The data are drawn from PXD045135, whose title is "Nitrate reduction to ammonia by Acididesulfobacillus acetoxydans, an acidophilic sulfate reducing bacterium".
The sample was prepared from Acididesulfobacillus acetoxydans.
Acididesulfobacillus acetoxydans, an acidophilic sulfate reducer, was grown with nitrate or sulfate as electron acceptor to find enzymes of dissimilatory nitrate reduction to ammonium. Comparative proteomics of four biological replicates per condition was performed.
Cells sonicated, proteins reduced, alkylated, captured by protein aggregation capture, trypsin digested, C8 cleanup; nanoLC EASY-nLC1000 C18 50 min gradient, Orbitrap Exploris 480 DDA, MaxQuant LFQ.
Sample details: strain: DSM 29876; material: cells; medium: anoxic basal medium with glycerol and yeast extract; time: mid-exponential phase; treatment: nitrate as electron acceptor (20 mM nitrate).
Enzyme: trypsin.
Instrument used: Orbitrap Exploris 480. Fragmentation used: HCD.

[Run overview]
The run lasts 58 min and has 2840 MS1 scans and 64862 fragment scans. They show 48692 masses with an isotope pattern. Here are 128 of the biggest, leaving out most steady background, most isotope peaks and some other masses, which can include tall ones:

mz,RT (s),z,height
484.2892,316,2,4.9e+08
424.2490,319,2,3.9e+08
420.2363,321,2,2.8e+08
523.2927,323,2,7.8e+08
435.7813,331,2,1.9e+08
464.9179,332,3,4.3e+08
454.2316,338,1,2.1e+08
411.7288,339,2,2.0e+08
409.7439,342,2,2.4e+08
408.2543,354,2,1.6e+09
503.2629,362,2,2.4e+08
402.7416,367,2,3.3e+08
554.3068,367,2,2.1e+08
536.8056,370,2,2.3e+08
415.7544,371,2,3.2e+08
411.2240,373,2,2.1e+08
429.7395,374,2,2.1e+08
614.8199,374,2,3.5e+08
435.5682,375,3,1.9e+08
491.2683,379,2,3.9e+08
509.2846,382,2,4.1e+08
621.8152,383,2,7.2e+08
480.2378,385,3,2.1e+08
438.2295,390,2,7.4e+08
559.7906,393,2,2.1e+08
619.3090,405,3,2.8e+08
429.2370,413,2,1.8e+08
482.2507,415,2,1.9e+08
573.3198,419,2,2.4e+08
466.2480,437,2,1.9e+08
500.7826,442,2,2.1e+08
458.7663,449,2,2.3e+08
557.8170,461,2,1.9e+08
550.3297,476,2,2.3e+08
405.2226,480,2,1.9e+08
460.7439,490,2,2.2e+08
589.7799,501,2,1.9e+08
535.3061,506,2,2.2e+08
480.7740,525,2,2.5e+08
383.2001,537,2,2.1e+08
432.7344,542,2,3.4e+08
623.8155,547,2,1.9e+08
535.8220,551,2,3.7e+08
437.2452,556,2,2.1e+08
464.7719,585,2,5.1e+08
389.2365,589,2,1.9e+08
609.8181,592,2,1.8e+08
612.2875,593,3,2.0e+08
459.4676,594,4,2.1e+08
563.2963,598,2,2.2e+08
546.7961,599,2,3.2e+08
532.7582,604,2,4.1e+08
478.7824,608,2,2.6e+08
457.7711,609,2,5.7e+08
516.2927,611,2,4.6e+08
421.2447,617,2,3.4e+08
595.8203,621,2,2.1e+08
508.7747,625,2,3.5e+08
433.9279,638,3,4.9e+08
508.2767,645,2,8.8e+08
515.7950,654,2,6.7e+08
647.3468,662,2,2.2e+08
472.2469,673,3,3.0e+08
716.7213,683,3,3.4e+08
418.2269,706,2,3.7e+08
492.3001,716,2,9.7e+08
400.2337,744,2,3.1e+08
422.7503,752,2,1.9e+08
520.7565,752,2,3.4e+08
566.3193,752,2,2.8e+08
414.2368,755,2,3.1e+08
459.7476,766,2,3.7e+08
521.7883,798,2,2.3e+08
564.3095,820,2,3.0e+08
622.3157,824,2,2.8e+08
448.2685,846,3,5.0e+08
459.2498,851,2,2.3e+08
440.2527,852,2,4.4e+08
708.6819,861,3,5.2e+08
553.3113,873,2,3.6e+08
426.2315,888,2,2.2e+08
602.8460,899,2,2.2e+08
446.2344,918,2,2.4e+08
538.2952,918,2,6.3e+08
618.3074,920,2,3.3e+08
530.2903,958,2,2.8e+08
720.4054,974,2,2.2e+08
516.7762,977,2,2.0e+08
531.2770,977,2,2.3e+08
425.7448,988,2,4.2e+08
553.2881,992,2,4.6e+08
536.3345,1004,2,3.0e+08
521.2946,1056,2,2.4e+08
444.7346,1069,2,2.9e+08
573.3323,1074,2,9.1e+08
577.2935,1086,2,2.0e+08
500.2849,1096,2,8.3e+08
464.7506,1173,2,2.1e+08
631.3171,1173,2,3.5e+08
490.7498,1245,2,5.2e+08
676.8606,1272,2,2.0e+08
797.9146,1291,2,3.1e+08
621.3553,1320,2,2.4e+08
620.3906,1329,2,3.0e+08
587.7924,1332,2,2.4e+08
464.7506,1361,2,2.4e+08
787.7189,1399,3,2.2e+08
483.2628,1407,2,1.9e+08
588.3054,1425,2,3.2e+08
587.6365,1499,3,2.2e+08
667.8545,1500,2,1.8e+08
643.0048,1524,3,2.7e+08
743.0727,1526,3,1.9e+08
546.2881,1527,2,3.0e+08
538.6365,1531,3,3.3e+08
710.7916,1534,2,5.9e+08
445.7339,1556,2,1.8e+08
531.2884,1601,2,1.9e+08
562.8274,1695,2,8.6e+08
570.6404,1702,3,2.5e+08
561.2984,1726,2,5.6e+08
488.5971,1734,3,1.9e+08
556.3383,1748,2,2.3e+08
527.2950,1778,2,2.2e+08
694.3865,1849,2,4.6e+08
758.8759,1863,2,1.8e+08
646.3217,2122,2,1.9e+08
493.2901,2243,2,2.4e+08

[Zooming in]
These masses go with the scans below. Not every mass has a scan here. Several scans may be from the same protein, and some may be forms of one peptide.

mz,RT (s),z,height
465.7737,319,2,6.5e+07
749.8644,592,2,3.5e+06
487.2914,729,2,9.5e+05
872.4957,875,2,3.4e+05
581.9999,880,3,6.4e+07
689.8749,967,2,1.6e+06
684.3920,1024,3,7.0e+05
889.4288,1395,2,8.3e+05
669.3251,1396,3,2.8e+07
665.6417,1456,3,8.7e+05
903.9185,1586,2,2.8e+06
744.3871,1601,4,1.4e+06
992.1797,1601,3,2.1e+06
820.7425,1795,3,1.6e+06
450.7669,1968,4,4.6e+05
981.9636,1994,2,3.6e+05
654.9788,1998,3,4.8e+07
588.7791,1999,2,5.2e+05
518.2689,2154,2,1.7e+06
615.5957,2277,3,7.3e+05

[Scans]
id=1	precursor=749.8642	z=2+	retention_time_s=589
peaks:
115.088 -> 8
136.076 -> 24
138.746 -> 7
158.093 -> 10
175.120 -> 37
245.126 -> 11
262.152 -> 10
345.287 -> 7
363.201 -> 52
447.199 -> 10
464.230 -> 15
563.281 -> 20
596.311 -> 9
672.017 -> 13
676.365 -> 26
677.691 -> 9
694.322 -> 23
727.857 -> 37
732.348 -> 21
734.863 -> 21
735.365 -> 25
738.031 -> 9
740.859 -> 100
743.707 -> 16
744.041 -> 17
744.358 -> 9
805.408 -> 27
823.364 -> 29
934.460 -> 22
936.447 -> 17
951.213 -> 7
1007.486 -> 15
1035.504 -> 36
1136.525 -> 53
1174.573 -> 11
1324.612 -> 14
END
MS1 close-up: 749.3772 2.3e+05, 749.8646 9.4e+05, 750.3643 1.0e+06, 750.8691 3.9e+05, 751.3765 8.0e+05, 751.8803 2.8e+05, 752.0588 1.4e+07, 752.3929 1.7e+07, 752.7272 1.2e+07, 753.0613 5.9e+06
Peak annotations: imm Y = 136.076, y1-NH3 = 158.093, y1 = 175.120, y2-NH3 = 245.126, y2 = 262.152, y3 = 363.201, b4-NH3 = 447.199, b4 = 464.230, y5 = 563.281, y10^2 = 596.311, y6 = 676.365, b6 = 694.322, precursor-H2O^2 = 740.859, y7 = 805.408, b7 = 823.364, y8 = 934.460, b8 = 936.447, b9 = 1007.486, y9 = 1035.504, b10 = 1136.525, y10-NH3 = 1174.573, b12 = 1324.612
Top hit: SGYRTEEIAETSR - 99%
Source protein: Amino acid/polyamine transporter I (DEACI_1035, A0A8S0WEU2)

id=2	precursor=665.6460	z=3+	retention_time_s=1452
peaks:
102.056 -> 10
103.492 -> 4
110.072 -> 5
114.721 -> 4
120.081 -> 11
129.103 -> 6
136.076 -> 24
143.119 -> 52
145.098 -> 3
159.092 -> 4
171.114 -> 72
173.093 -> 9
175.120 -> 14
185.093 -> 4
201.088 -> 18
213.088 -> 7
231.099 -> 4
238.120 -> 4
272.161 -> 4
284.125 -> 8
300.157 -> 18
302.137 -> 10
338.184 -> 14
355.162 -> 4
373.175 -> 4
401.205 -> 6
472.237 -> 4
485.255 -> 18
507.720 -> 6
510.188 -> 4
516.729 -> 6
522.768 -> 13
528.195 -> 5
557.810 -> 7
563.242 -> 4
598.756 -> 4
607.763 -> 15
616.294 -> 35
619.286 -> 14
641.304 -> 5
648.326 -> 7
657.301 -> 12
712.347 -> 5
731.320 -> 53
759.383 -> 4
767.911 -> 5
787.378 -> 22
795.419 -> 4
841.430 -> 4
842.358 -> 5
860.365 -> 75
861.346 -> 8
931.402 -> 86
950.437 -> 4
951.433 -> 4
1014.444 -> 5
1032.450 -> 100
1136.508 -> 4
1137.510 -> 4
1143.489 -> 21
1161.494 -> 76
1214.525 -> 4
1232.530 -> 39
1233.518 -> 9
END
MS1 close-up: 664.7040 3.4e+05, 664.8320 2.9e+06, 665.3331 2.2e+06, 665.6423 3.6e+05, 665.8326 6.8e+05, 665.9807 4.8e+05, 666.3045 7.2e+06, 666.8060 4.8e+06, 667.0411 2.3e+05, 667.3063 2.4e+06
Peak annotations: imm E = 102.056, imm F = 120.081, y1-H2O = 129.103, imm Y = 136.076, b5 = 619.286, y5 = 641.304, y6 = 712.347, a7 = 759.383, b7 = 787.378, b8 = 950.437, b8 iso1 = 951.433, b10 = 1136.508, b10 iso1 = 1137.510
Top hit: RFEADPAYADFATM[Oxidation]M[Oxidation]VK - 90%
Source protein: Formate--tetrahydrofolate ligase (fhs, A0A8S0VVP6)
Probable second peptide in the scan: VAETAEDMFYR, charge 2, m/z 666.30; its peaks: b2 = 171.114, y1 = 175.120, b3 = 300.157, y2 = 338.184, b4 = 401.205, y3 = 485.255, y4 = 616.294, y5 = 731.320, y6 = 860.365, y7 = 931.402, y8 = 1032.450, y9 = 1161.494, y10 = 1232.530

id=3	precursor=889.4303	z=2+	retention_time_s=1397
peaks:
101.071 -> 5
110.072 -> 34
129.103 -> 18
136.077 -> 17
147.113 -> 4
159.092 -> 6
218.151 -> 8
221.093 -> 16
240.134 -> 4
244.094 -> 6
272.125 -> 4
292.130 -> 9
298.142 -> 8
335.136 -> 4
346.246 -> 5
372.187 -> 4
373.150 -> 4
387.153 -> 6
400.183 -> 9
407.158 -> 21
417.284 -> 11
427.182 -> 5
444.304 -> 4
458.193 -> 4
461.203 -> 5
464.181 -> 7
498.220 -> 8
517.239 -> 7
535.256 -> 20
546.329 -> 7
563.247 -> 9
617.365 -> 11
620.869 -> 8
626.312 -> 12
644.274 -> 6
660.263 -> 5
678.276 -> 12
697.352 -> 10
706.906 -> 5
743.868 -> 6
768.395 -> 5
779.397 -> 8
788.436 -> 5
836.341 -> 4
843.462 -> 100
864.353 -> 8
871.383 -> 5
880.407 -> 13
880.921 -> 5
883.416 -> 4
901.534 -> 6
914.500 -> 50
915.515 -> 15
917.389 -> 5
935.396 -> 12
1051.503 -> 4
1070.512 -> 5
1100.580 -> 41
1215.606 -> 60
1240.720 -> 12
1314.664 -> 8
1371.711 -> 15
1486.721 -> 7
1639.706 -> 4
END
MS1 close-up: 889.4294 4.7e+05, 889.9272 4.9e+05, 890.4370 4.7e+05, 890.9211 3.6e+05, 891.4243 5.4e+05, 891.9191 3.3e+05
Peak annotations: y1-H2O = 129.103, imm Y = 136.077, y1 = 147.113, imm W = 159.092, y2 = 218.151, b2 = 221.093, internal GAD = 244.094, internal DGV = 272.125, b3 = 292.130, internal APE = 298.142, y3 = 346.246, internal DWA = 373.150, internal DGVD = 387.153, b4 = 407.158, y4 = 417.284, internal PEAE = 427.182, b5 = 464.181, internal PEAEA = 498.220, a6 = 535.256, y5 = 546.329, b6 = 563.247, y6 = 617.365, b7-H2O = 660.263, b7 = 678.276, y14^2 = 743.868, y8 = 843.462, b8 = 864.353, precursor-NH3^2 = 880.921, y9 = 914.500, b9-H2O = 917.389, b9 = 935.396, y10 = 1100.580, y11 = 1215.606, y12 = 1314.664, y13 = 1371.711, y14 = 1486.721
Top hit: YGADGVDWAPEAEAKAK - 99%
Source protein: Formate--tetrahydrofolate ligase (fhs, A0A8S0VVP6)

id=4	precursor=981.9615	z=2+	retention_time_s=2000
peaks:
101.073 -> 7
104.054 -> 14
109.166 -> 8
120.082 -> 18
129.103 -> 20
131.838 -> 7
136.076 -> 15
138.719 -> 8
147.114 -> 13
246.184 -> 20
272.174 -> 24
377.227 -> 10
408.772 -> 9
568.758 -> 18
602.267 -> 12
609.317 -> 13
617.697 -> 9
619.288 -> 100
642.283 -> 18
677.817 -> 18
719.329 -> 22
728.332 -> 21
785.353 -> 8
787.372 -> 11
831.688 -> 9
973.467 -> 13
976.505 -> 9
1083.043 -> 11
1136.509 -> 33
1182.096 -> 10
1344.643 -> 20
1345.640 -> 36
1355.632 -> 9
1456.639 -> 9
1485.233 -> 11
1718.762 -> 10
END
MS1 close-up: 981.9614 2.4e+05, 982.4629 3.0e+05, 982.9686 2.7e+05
Against scan 2, the neutral mass is about 32.01 Da lighter. The peaks in common include scan 2's b5, b7 and b10.
Peak annotations: imm M = 104.054, imm F = 120.082, y1-H2O = 129.103, imm Y = 136.076, y1 = 147.114, y2 = 246.184, y3 = 377.227, b10^2 = 568.758, b5-NH3 = 602.267, y5 = 609.317, b5 = 619.288, b11^2 = 642.283, b12^2 = 677.817, b13-H2O^2 = 719.329, b13^2 = 728.332, b14-NH3^2 = 785.353, b7 = 787.372, precursor-NH3^2 = 973.467, b10 = 1136.509, y12 = 1344.643
Top hit: RFEADPAYADFATMMVK - 99%
Source protein: Formate--tetrahydrofolate ligase (fhs, A0A8S0VVP6)

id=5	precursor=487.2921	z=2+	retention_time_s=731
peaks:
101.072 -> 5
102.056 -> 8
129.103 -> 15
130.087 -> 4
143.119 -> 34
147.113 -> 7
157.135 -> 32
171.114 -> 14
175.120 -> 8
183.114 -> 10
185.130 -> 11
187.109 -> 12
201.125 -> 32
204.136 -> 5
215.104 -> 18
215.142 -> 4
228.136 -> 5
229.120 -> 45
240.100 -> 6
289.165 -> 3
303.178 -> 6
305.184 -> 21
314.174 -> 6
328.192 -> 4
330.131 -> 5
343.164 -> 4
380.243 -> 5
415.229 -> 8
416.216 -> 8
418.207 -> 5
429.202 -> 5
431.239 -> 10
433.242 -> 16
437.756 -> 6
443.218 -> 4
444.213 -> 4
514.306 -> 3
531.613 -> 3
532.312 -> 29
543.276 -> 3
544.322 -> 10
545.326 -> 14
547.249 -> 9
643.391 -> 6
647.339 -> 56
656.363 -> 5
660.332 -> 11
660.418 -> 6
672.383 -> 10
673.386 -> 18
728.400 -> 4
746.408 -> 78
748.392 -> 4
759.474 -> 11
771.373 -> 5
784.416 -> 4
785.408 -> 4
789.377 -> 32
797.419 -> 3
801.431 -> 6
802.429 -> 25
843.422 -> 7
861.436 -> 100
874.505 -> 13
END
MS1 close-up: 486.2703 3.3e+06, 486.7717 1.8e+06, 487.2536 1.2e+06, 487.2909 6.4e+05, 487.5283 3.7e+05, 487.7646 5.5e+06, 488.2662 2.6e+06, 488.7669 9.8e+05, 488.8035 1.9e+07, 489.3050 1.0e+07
Peak annotations: imm Q = 101.072, y1-H2O = 129.103, y1-NH3 = 130.087, y1 = 147.113, a2 = 187.109, b2 = 215.104, b3 = 314.174, y7^2 = 380.243, y8^2 = 437.756, b5 = 543.276, y6-NH3 = 643.391, y6 = 660.418, b7 = 728.400, y7 = 759.474, y8 = 874.505
Top hit: VDVQTGKVK - 85%
Source protein: Formate--tetrahydrofolate ligase (fhs, A0A8S0VVP6)

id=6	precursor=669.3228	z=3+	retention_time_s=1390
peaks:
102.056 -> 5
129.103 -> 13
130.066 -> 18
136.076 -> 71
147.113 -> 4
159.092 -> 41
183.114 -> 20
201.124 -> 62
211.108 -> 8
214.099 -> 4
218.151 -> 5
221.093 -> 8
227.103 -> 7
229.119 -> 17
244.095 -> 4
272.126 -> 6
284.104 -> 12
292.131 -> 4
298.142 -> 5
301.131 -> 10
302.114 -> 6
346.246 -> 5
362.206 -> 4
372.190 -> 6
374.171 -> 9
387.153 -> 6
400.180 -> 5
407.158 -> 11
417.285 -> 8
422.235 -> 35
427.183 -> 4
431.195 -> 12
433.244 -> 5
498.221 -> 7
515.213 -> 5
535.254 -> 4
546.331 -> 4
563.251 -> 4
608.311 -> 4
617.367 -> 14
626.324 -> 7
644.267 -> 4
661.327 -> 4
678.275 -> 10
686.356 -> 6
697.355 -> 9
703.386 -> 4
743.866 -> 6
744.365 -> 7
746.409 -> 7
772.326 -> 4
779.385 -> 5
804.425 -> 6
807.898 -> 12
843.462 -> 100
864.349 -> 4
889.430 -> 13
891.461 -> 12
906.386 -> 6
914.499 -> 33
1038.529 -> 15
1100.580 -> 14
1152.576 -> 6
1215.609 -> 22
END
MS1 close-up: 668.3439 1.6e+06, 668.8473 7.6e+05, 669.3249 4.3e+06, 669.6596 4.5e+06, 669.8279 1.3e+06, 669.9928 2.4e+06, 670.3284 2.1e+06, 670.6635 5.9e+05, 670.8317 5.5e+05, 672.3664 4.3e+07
Relative to scan 3, this peptide measures about 228.10 Da heavier. The two peak together, so the shorter may have broken off the longer in the ion source. The peaks in common include that scan's y4, y5, y6, y8, y9, y10, y11 and y14^2. Moved by the same mass: scan 3's b7 to 906.386 (b9 here).
Peak annotations: a1 = 102.056, y1-H2O = 129.103, imm Y = 136.076, y1 = 147.113, imm W = 159.092, a2 = 201.124, b2-H2O = 211.108, y2 = 218.151, internal YG = 221.093, internal PE = 227.103, b2 = 229.119, internal GAD = 244.095, internal DGV = 272.126, internal YGA = 292.131, internal APE = 298.142, internal DW = 302.114, y3 = 346.246, b3-H2O = 374.171, internal DGVD = 387.153, internal YGAD = 407.158, y4 = 417.285, y8^2 = 422.235, internal PEAE = 427.183, b4-H2O = 431.195, internal PEAEA = 498.221, y5 = 546.331, y11^2 = 608.311, y6 = 617.367, y13^2 = 686.356, y14^2 = 743.866, y14^2 iso1 = 744.365, y7 = 746.409, y15^2 = 779.385, y16^2 = 807.898, y8 = 843.462, y17^2 = 889.430, b9 = 906.386, y9 = 914.499, y10 = 1100.580, y11 = 1215.609
Top hit: EVYGADGVDWAPEAEAKAK - 99%
Source protein: Formate--tetrahydrofolate ligase (fhs, A0A8S0VVP6)

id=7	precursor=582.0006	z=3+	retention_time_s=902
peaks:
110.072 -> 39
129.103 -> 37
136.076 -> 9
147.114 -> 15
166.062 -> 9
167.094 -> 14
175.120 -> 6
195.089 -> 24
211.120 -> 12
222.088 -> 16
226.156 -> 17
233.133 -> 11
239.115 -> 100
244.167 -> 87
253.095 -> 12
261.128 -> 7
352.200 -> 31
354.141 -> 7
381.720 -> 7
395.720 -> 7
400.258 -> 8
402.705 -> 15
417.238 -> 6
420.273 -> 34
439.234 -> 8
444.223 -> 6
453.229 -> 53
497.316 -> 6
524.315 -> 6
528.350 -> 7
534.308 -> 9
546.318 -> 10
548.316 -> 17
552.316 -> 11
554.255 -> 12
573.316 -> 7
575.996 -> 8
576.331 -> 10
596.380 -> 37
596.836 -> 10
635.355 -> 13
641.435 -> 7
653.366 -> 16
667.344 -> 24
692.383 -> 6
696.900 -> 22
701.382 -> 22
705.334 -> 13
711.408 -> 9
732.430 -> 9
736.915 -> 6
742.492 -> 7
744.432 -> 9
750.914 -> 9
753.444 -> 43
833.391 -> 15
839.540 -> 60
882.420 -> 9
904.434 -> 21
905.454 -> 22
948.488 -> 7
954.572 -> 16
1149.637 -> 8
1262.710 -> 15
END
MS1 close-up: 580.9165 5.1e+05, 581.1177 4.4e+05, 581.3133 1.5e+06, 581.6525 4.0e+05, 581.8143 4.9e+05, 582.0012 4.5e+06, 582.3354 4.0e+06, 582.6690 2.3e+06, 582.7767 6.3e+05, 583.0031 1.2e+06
Peak annotations: imm H = 110.072, y1-H2O = 129.103, y1 = 147.114, a2 = 211.120, y2-H2O = 226.156, b2 = 239.115, y2 = 244.167, internal HD = 253.095, b3 = 352.200, internal THD = 354.141, b7^2 = 395.720, y4 = 400.258, y8^2 = 420.273, b4 = 439.234, b8-H2O^2 = 444.223, b8^2 = 453.229, y5 = 528.350, b5-H2O = 534.308, y10^2 = 546.318, y15^3 = 548.316, b5 = 552.316, precursor-H2O^3 = 575.996, precursor-NH3^3 = 576.331, internal PTLKGV = 596.380, y11^2 = 596.836, b6-H2O = 635.355, y6 = 641.435, b6 = 653.366, b13-H2O^2 = 692.383, y13^2 = 696.900, b13^2 = 701.382, y7 = 742.492, y14-H2O^2 = 744.432, b14^2 = 750.914, y14^2 = 753.444, y8 = 839.540, b8 = 905.454, y9 = 954.572
Top hit: THLSLTHDPTLKGVPK - 99%
Source protein: Formate--tetrahydrofolate ligase (fhs, A0A8S0VVP6)

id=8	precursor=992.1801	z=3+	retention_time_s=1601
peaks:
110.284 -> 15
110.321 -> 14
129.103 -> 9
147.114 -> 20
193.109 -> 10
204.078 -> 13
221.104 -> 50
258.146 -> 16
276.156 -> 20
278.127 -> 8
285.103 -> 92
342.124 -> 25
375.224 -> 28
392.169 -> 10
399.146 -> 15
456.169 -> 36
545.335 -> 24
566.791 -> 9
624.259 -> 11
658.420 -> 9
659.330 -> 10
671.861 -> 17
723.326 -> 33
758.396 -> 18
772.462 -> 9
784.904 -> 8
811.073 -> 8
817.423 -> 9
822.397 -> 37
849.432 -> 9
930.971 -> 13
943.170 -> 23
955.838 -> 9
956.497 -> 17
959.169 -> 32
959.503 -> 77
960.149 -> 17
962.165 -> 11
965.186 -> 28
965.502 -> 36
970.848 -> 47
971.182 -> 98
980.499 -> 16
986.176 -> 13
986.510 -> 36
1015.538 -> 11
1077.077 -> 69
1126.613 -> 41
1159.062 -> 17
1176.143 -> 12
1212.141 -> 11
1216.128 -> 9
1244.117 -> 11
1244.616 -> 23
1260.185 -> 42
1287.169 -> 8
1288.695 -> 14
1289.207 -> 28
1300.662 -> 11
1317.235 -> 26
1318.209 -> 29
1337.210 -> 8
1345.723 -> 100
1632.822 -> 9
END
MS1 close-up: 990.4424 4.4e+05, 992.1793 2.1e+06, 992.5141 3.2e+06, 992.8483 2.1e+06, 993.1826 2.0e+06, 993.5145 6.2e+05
Peak annotations: y1-H2O = 129.103, y1 = 147.114, b2-CH4SO = 221.104, y2-H2O = 258.146, y2 = 276.156, b3-CH4SO = 278.127, b2 = 285.103, b3 = 342.124, y3 = 375.224, b5-CH4SO = 392.169, b4 = 399.146, b5 = 456.169, y5 = 545.335, b12^2 = 566.791, b7 = 624.259, y6 = 658.420, b8-CH4SO = 659.330, b14^2 = 671.861, b8 = 723.326, b9-CH4SO = 758.396, y7 = 772.462, b16^2 = 784.904, b9 = 822.397, b17^2 = 849.432, b18^2 = 930.971, y27^3 = 943.170, precursor-CH4SO^3 = 970.848, precursor-CH4SO^3 iso1 = 971.182, b19^2 = 980.499, precursor-H2O^3 = 986.176, precursor-NH3^3 = 986.510, y9 = 1015.538, y19^2 = 1077.077, y20^2 = 1126.613, b22^2 = 1159.062, y21^2 = 1176.143, b24^2 = 1244.117, b24^2 iso1 = 1244.616, y23^2 = 1260.185, y24^2 = 1288.695, y24^2 iso1 = 1289.207, b25^2 = 1300.662, y26-NH3^2 = 1337.210, y26^2 = 1345.723, y14 = 1632.822
Top hit: M[Oxidation]HGGGPAVVPGRPIPEEYVNENLGLVEK - 99%
Source protein: Formate--tetrahydrofolate ligase (fhs, A0A8S0VVP6)

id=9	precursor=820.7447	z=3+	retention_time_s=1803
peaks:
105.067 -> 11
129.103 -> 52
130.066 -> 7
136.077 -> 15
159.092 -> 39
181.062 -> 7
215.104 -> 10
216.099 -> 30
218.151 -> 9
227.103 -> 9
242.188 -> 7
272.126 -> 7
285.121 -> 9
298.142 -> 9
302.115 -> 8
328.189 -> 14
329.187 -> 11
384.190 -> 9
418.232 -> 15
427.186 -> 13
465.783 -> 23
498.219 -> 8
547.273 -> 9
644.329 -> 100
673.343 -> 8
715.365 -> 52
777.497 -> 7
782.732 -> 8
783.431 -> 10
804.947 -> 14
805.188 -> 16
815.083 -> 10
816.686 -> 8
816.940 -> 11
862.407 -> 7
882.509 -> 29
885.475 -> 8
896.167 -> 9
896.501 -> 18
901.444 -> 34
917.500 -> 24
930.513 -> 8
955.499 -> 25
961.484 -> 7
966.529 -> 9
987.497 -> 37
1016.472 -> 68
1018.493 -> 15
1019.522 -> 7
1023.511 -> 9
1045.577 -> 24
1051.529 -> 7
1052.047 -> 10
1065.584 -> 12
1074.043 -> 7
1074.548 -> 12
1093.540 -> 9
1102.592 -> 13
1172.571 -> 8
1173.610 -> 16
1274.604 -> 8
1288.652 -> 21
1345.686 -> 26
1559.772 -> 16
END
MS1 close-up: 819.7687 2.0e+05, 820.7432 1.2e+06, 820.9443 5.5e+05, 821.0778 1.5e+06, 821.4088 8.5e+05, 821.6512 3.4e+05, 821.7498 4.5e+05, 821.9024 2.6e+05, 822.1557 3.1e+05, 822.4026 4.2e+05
Peak annotations: y1-H2O = 129.103, imm Y = 136.077, imm W = 159.092, b2 = 215.104, y2 = 218.151, internal PE = 227.103, internal DGV = 272.126, internal APE = 298.142, internal DW = 302.115, b3 = 328.189, y3-H2O = 329.187, y4 = 418.232, internal PEAE = 427.186, internal PEAEA = 498.219, y5 = 547.273, y6 = 644.329, b13^2 = 673.343, y7 = 715.365, b7 = 783.431, b8 = 882.509, y8 = 901.444, y9 = 1016.472, b9 = 1045.577, b10 = 1102.592, y11 = 1172.571, b12 = 1288.652, b13 = 1345.686, b15 = 1559.772
Top hit: VDLVAREVYGADGVDWAPEAEAK - 99%
Source protein: Formate--tetrahydrofolate ligase (fhs, A0A8S0VVP6)

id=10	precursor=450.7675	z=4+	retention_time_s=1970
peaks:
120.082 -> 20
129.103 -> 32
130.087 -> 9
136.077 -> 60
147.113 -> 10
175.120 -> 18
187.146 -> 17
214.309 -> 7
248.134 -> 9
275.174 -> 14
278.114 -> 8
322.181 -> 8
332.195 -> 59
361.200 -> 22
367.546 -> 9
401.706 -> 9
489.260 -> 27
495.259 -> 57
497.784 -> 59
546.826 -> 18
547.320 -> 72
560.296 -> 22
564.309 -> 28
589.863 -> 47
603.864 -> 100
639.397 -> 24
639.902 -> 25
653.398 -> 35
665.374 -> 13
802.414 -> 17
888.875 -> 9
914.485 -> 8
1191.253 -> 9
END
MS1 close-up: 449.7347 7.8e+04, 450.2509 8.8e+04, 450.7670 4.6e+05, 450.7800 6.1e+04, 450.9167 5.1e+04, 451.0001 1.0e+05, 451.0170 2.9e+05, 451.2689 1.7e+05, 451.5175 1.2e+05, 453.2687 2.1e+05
Peak annotations: y1-H2O = 129.103, y1-NH3 = 130.087, imm Y = 136.077, y1 = 147.113, y5^2 = 248.134, y3 = 275.174, internal YGG = 278.114, y4 = 332.195, y5 = 495.259, b8^2 = 497.784, b9^2 = 547.320, b10^2 = 603.864, b11^2 = 653.398
Top hit: GWRLPIRDVLVYGGAK - 90%
Source protein: Formate--tetrahydrofolate ligase (fhs, A0A8S0VVP6)

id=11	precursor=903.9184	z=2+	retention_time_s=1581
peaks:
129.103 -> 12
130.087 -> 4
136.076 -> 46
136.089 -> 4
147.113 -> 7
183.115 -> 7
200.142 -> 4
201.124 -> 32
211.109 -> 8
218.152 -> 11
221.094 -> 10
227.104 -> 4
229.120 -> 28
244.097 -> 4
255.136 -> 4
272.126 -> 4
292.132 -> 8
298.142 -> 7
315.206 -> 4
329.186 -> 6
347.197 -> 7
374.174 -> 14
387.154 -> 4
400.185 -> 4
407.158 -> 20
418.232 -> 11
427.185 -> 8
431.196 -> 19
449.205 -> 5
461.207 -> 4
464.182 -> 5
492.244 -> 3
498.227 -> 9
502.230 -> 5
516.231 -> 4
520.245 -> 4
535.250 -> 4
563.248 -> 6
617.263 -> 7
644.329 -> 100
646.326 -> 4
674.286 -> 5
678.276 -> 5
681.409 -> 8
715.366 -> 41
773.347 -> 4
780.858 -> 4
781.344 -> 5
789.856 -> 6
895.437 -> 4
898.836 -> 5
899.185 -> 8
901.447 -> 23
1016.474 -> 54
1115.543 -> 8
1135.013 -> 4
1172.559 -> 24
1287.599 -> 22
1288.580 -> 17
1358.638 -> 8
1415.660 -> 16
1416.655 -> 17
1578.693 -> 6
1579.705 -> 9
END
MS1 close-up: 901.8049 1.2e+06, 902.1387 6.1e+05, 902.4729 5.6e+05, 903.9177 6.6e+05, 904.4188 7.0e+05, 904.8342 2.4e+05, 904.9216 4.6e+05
Compared with scan 6, this peptide measures about 199.12 Da lighter. Shared peaks include scan 6's b2, y1 and y2. Shifted by that mass: scan 6's y5 to 347.197 (y3 here), y6 to 418.232 (y4 here), y8 to 644.329 (y6 here), y9 to 715.366 (y7 here), y10 to 901.447 (y8 here).
Peak annotations: y1-H2O = 129.103, y1-NH3 = 130.087, imm Y = 136.076, y1 = 147.113, y2-H2O = 200.142, a2 = 201.124, b2-H2O = 211.109, y2 = 218.152, internal YG = 221.094, internal PE = 227.104, b2 = 229.120, internal DGV = 272.126, internal YGA = 292.132, internal APE = 298.142, y3-H2O = 329.186, y3 = 347.197, b3-H2O = 374.174, internal DGVD = 387.154, internal YGAD = 407.158, y4 = 418.232, internal PEAE = 427.185, b4-H2O = 431.196, b4 = 449.205, b5-H2O = 502.230, b5 = 520.245, b6-H2O = 617.263, y6 = 644.329, b7-H2O = 674.286, y7 = 715.366, b8-H2O = 773.347, y15-H2O^2 = 780.858, y15-NH3^2 = 781.344, y15^2 = 789.856, y8 = 901.447, y9 = 1016.474, y10 = 1115.543, y11 = 1172.559, y12 = 1287.599, y13 = 1358.638, y14 = 1415.660, y14 iso1 = 1416.655, y15 = 1578.693, y15 iso1 = 1579.705
Top hit: EVYGADGVDWAPEAEAK - 99%
Source protein: Formate--tetrahydrofolate ligase (fhs, A0A8S0VVP6)

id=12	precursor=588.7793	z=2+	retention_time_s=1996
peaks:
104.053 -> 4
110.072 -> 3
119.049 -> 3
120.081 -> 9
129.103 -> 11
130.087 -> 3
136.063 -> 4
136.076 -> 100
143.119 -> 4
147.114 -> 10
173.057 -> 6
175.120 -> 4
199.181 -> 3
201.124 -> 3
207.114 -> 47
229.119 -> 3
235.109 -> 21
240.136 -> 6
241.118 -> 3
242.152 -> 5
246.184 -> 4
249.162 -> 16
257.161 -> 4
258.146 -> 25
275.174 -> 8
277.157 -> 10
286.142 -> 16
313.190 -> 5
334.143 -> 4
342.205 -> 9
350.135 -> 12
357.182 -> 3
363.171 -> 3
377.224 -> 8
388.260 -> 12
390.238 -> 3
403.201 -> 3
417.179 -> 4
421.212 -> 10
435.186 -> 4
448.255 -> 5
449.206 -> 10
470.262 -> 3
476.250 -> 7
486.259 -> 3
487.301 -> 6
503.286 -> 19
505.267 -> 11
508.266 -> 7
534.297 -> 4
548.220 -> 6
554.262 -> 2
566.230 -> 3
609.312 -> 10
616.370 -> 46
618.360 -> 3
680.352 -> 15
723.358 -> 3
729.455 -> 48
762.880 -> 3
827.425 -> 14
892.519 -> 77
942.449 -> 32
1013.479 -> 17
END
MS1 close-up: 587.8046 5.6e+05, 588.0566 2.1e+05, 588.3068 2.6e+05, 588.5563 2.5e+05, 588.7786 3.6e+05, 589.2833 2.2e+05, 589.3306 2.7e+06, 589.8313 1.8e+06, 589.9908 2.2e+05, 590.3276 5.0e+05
Against scan 4, the neutral mass is about 786.36 Da lighter. Recurring here: scan 4's y1, y2, y3 and y5. Shifted by that mass: that scan's b10 to 350.135 (b3 here).
Peak annotations: imm M = 104.053, imm F = 120.081, y1-H2O = 129.103, y1-NH3 = 130.087, imm Y = 136.076, y1 = 147.114, a2 = 207.114, b2 = 235.109, y2 = 246.184, internal ADF = 334.143, b3 = 350.135, y3 = 377.224, y4 = 508.266, y5 = 609.312, y6 = 680.352, y7 = 827.425, y8 = 942.449, y9 = 1013.479
Top hit: YADFATMMVK - 99%
Source protein: Formate--tetrahydrofolate ligase (fhs, A0A8S0VVP6)

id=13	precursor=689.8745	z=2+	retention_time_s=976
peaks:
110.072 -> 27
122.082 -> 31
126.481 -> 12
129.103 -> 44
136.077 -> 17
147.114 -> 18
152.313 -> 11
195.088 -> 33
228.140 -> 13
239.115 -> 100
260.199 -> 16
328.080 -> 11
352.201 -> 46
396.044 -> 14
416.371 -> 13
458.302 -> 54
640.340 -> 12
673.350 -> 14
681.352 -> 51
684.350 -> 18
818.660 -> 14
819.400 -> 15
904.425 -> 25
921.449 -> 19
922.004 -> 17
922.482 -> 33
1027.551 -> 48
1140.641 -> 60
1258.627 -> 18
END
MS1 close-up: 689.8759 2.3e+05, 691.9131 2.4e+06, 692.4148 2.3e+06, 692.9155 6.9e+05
Peak annotations: imm H = 110.072, y1-H2O = 129.103, y1 = 147.114, b2 = 239.115, y2 = 260.199, b3 = 352.201, y4 = 458.302, b8 = 921.449, y9 = 1027.551, y10 = 1140.641
Top hit: THLSLTH[Oxidation]DPTLK - 35%
Source protein: Formate--tetrahydrofolate ligase (fhs, A0A8S0VVP6), if the peptide is right

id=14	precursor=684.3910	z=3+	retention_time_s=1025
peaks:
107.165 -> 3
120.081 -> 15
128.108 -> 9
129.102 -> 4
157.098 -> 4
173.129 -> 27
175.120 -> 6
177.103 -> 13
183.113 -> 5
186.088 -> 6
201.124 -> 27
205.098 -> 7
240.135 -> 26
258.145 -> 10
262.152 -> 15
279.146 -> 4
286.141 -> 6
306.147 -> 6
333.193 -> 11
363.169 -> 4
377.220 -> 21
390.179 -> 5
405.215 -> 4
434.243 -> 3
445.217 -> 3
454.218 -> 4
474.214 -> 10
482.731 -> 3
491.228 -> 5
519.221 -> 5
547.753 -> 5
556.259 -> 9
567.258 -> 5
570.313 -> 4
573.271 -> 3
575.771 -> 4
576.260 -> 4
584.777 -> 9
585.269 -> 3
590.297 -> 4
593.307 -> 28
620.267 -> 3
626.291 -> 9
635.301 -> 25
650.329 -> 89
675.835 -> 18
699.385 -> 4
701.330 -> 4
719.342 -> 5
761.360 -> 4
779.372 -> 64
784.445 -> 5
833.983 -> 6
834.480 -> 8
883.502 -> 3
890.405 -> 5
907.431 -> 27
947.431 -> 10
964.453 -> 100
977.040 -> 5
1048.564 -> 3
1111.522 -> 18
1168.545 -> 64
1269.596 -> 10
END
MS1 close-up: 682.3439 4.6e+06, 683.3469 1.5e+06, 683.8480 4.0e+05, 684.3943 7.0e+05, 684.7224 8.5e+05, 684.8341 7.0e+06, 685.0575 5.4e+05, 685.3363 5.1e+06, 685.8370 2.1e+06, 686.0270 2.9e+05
Peak annotations: a2 = 129.102, b2 = 157.098, a3 = 258.145, b3 = 286.141, y12^2 = 699.385, y14^2 = 784.445, y15^2 = 833.983, y15^2 iso1 = 834.480, y16^2 = 883.502, y9 = 1048.564
Top hit: VGEVVAVHVIPRPHADVEK - 90%
Source protein: BMC domain protein (DEACI_1965, A0A8S0W7Z0)
Probable second peptide in the scan: VTGFGQEGPYASR, charge 2, m/z 684.83; its peaks: y1 = 175.120, b2 = 201.124, y2 = 262.152, b4 = 405.215, b6 = 590.297, y5 = 593.307, y6 = 650.329, b7 = 719.342, y7 = 779.372, y8 = 907.431, y9 = 964.453, y10 = 1111.522, y11 = 1168.545, y12 = 1269.596

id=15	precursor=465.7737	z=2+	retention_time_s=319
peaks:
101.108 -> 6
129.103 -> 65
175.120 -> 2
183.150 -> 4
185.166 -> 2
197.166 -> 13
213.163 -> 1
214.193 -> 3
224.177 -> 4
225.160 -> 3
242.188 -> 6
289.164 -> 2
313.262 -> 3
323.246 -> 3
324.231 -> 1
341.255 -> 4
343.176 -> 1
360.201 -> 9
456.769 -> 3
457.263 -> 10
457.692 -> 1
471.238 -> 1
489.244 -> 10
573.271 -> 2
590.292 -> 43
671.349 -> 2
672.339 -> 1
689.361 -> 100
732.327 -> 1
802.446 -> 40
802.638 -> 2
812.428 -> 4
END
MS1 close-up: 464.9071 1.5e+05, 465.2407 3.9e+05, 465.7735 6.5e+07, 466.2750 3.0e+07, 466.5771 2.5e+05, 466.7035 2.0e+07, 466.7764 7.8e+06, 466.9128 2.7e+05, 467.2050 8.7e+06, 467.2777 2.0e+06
Peak annotations: a1 = 101.108, y1 = 175.120, internal IV-CO = 185.166, internal IV = 213.163, a2 = 214.193, b2-H2O = 224.177, b2-NH3 = 225.160, b2 = 242.188, y3 = 289.164, a3 = 313.262, b3-H2O = 323.246, b3-NH3 = 324.231, b3 = 341.255, y4-NH3 = 343.176, y4 = 360.201, precursor-H2O^2 = 456.769, precursor-NH3^2 = 457.263, y5-H2O = 471.238, y5 = 489.244, y6-NH3 = 573.271, y6 = 590.292, y7-H2O = 671.349, y7-NH3 = 672.339, y7 = 689.361, y8 = 802.446
Top hit: KIVTEAGGR - 99%
Source protein: Formate--tetrahydrofolate ligase (fhs, A0A8S0VVP6)

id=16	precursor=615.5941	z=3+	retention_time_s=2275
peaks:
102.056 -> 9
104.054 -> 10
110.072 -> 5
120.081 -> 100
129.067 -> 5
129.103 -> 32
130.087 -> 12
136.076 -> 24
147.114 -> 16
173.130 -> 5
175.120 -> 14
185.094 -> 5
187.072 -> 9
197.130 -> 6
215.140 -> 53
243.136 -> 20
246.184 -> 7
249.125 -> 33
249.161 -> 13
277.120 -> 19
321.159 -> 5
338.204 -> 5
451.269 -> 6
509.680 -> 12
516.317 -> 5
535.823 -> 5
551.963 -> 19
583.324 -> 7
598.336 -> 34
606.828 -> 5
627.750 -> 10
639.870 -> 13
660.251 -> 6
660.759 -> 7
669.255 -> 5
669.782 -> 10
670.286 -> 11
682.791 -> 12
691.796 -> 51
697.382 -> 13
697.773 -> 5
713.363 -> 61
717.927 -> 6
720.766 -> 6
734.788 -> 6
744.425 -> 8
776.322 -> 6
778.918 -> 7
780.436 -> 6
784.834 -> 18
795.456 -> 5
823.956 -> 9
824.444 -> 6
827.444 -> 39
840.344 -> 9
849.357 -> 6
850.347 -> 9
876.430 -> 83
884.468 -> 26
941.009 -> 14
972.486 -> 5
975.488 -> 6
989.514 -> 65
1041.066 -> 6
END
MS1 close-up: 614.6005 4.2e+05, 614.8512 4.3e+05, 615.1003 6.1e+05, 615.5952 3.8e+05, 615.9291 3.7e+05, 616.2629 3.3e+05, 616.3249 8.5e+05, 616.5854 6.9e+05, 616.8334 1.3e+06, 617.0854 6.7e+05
Peak annotations: imm E = 102.056, imm M = 104.054, imm F = 120.081, y1-H2O = 129.103, y1-NH3 = 130.087, imm Y = 136.076, y1 = 147.114, y2 = 246.184, a2 = 249.125, b2 = 277.120, y12-H2O^2 = 682.791, y12^2 = 691.796, b7-H2O = 776.322, y14^2 = 784.834, y15-H2O^2 = 840.344, y15^2 = 849.357
Top hit: FEADPAYADFATMMVK with a calcium ion in place of two protons (+37.947 Da) (unlocalised) - 40%
Source protein: Formate--tetrahydrofolate ligase (fhs, A0A8S0VVP6), if the peptide is right

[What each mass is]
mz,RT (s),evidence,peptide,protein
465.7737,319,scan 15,KIVTEAGGR,fhs
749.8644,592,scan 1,SGYRTEEIAETSR,Amino acid/polyamine transporter I (A0A8S0WEU2)
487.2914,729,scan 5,VDVQTGKVK,fhs
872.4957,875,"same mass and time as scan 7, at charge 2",THLSLTHDPTLKGVPK,fhs
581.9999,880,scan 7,THLSLTHDPTLKGVPK,fhs
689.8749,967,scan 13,THLSLTH[Oxidation]DPTLK (only a guess),"fhs, if the peptide is right"
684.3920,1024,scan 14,VGEVVAVHVIPRPHADVEK,BMC domain protein (A0A8S0W7Z0)
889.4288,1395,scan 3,YGADGVDWAPEAEAKAK,fhs
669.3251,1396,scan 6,EVYGADGVDWAPEAEAKAK,fhs
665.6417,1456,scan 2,RFEADPAYADFATM[Oxidation]M[Oxidation]VK,fhs
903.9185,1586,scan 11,EVYGADGVDWAPEAEAK,fhs
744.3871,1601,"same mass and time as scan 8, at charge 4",M[Oxidation]HGGGPAVVPGRPIPEEYVNENLGLVEK,fhs
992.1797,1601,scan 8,M[Oxidation]HGGGPAVVPGRPIPEEYVNENLGLVEK,fhs
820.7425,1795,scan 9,VDLVAREVYGADGVDWAPEAEAK,fhs
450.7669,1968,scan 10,GWRLPIRDVLVYGGAK,fhs
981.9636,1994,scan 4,RFEADPAYADFATMMVK,fhs
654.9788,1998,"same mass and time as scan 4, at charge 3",RFEADPAYADFATMMVK,fhs
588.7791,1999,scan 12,YADFATMMVK,fhs
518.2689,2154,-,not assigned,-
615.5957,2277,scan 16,"FEADPAYADFATMMVK plus a calcium ion in place of two protons (+37.947 Da), site not determined (only a guess)","fhs, if the peptide is right"

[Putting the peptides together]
- Scans 2, 3, 4, 5, 6, 7, 8, 9, 10, 11, 12 and 15: 11 peptides of Formate--tetrahydrofolate ligase (fhs, A0A8S0VVP6). These scans cover residues 357-384, 423-431, 476-549 and 575-583 of its 586 residues. Scans 13 and 16 may belong here too.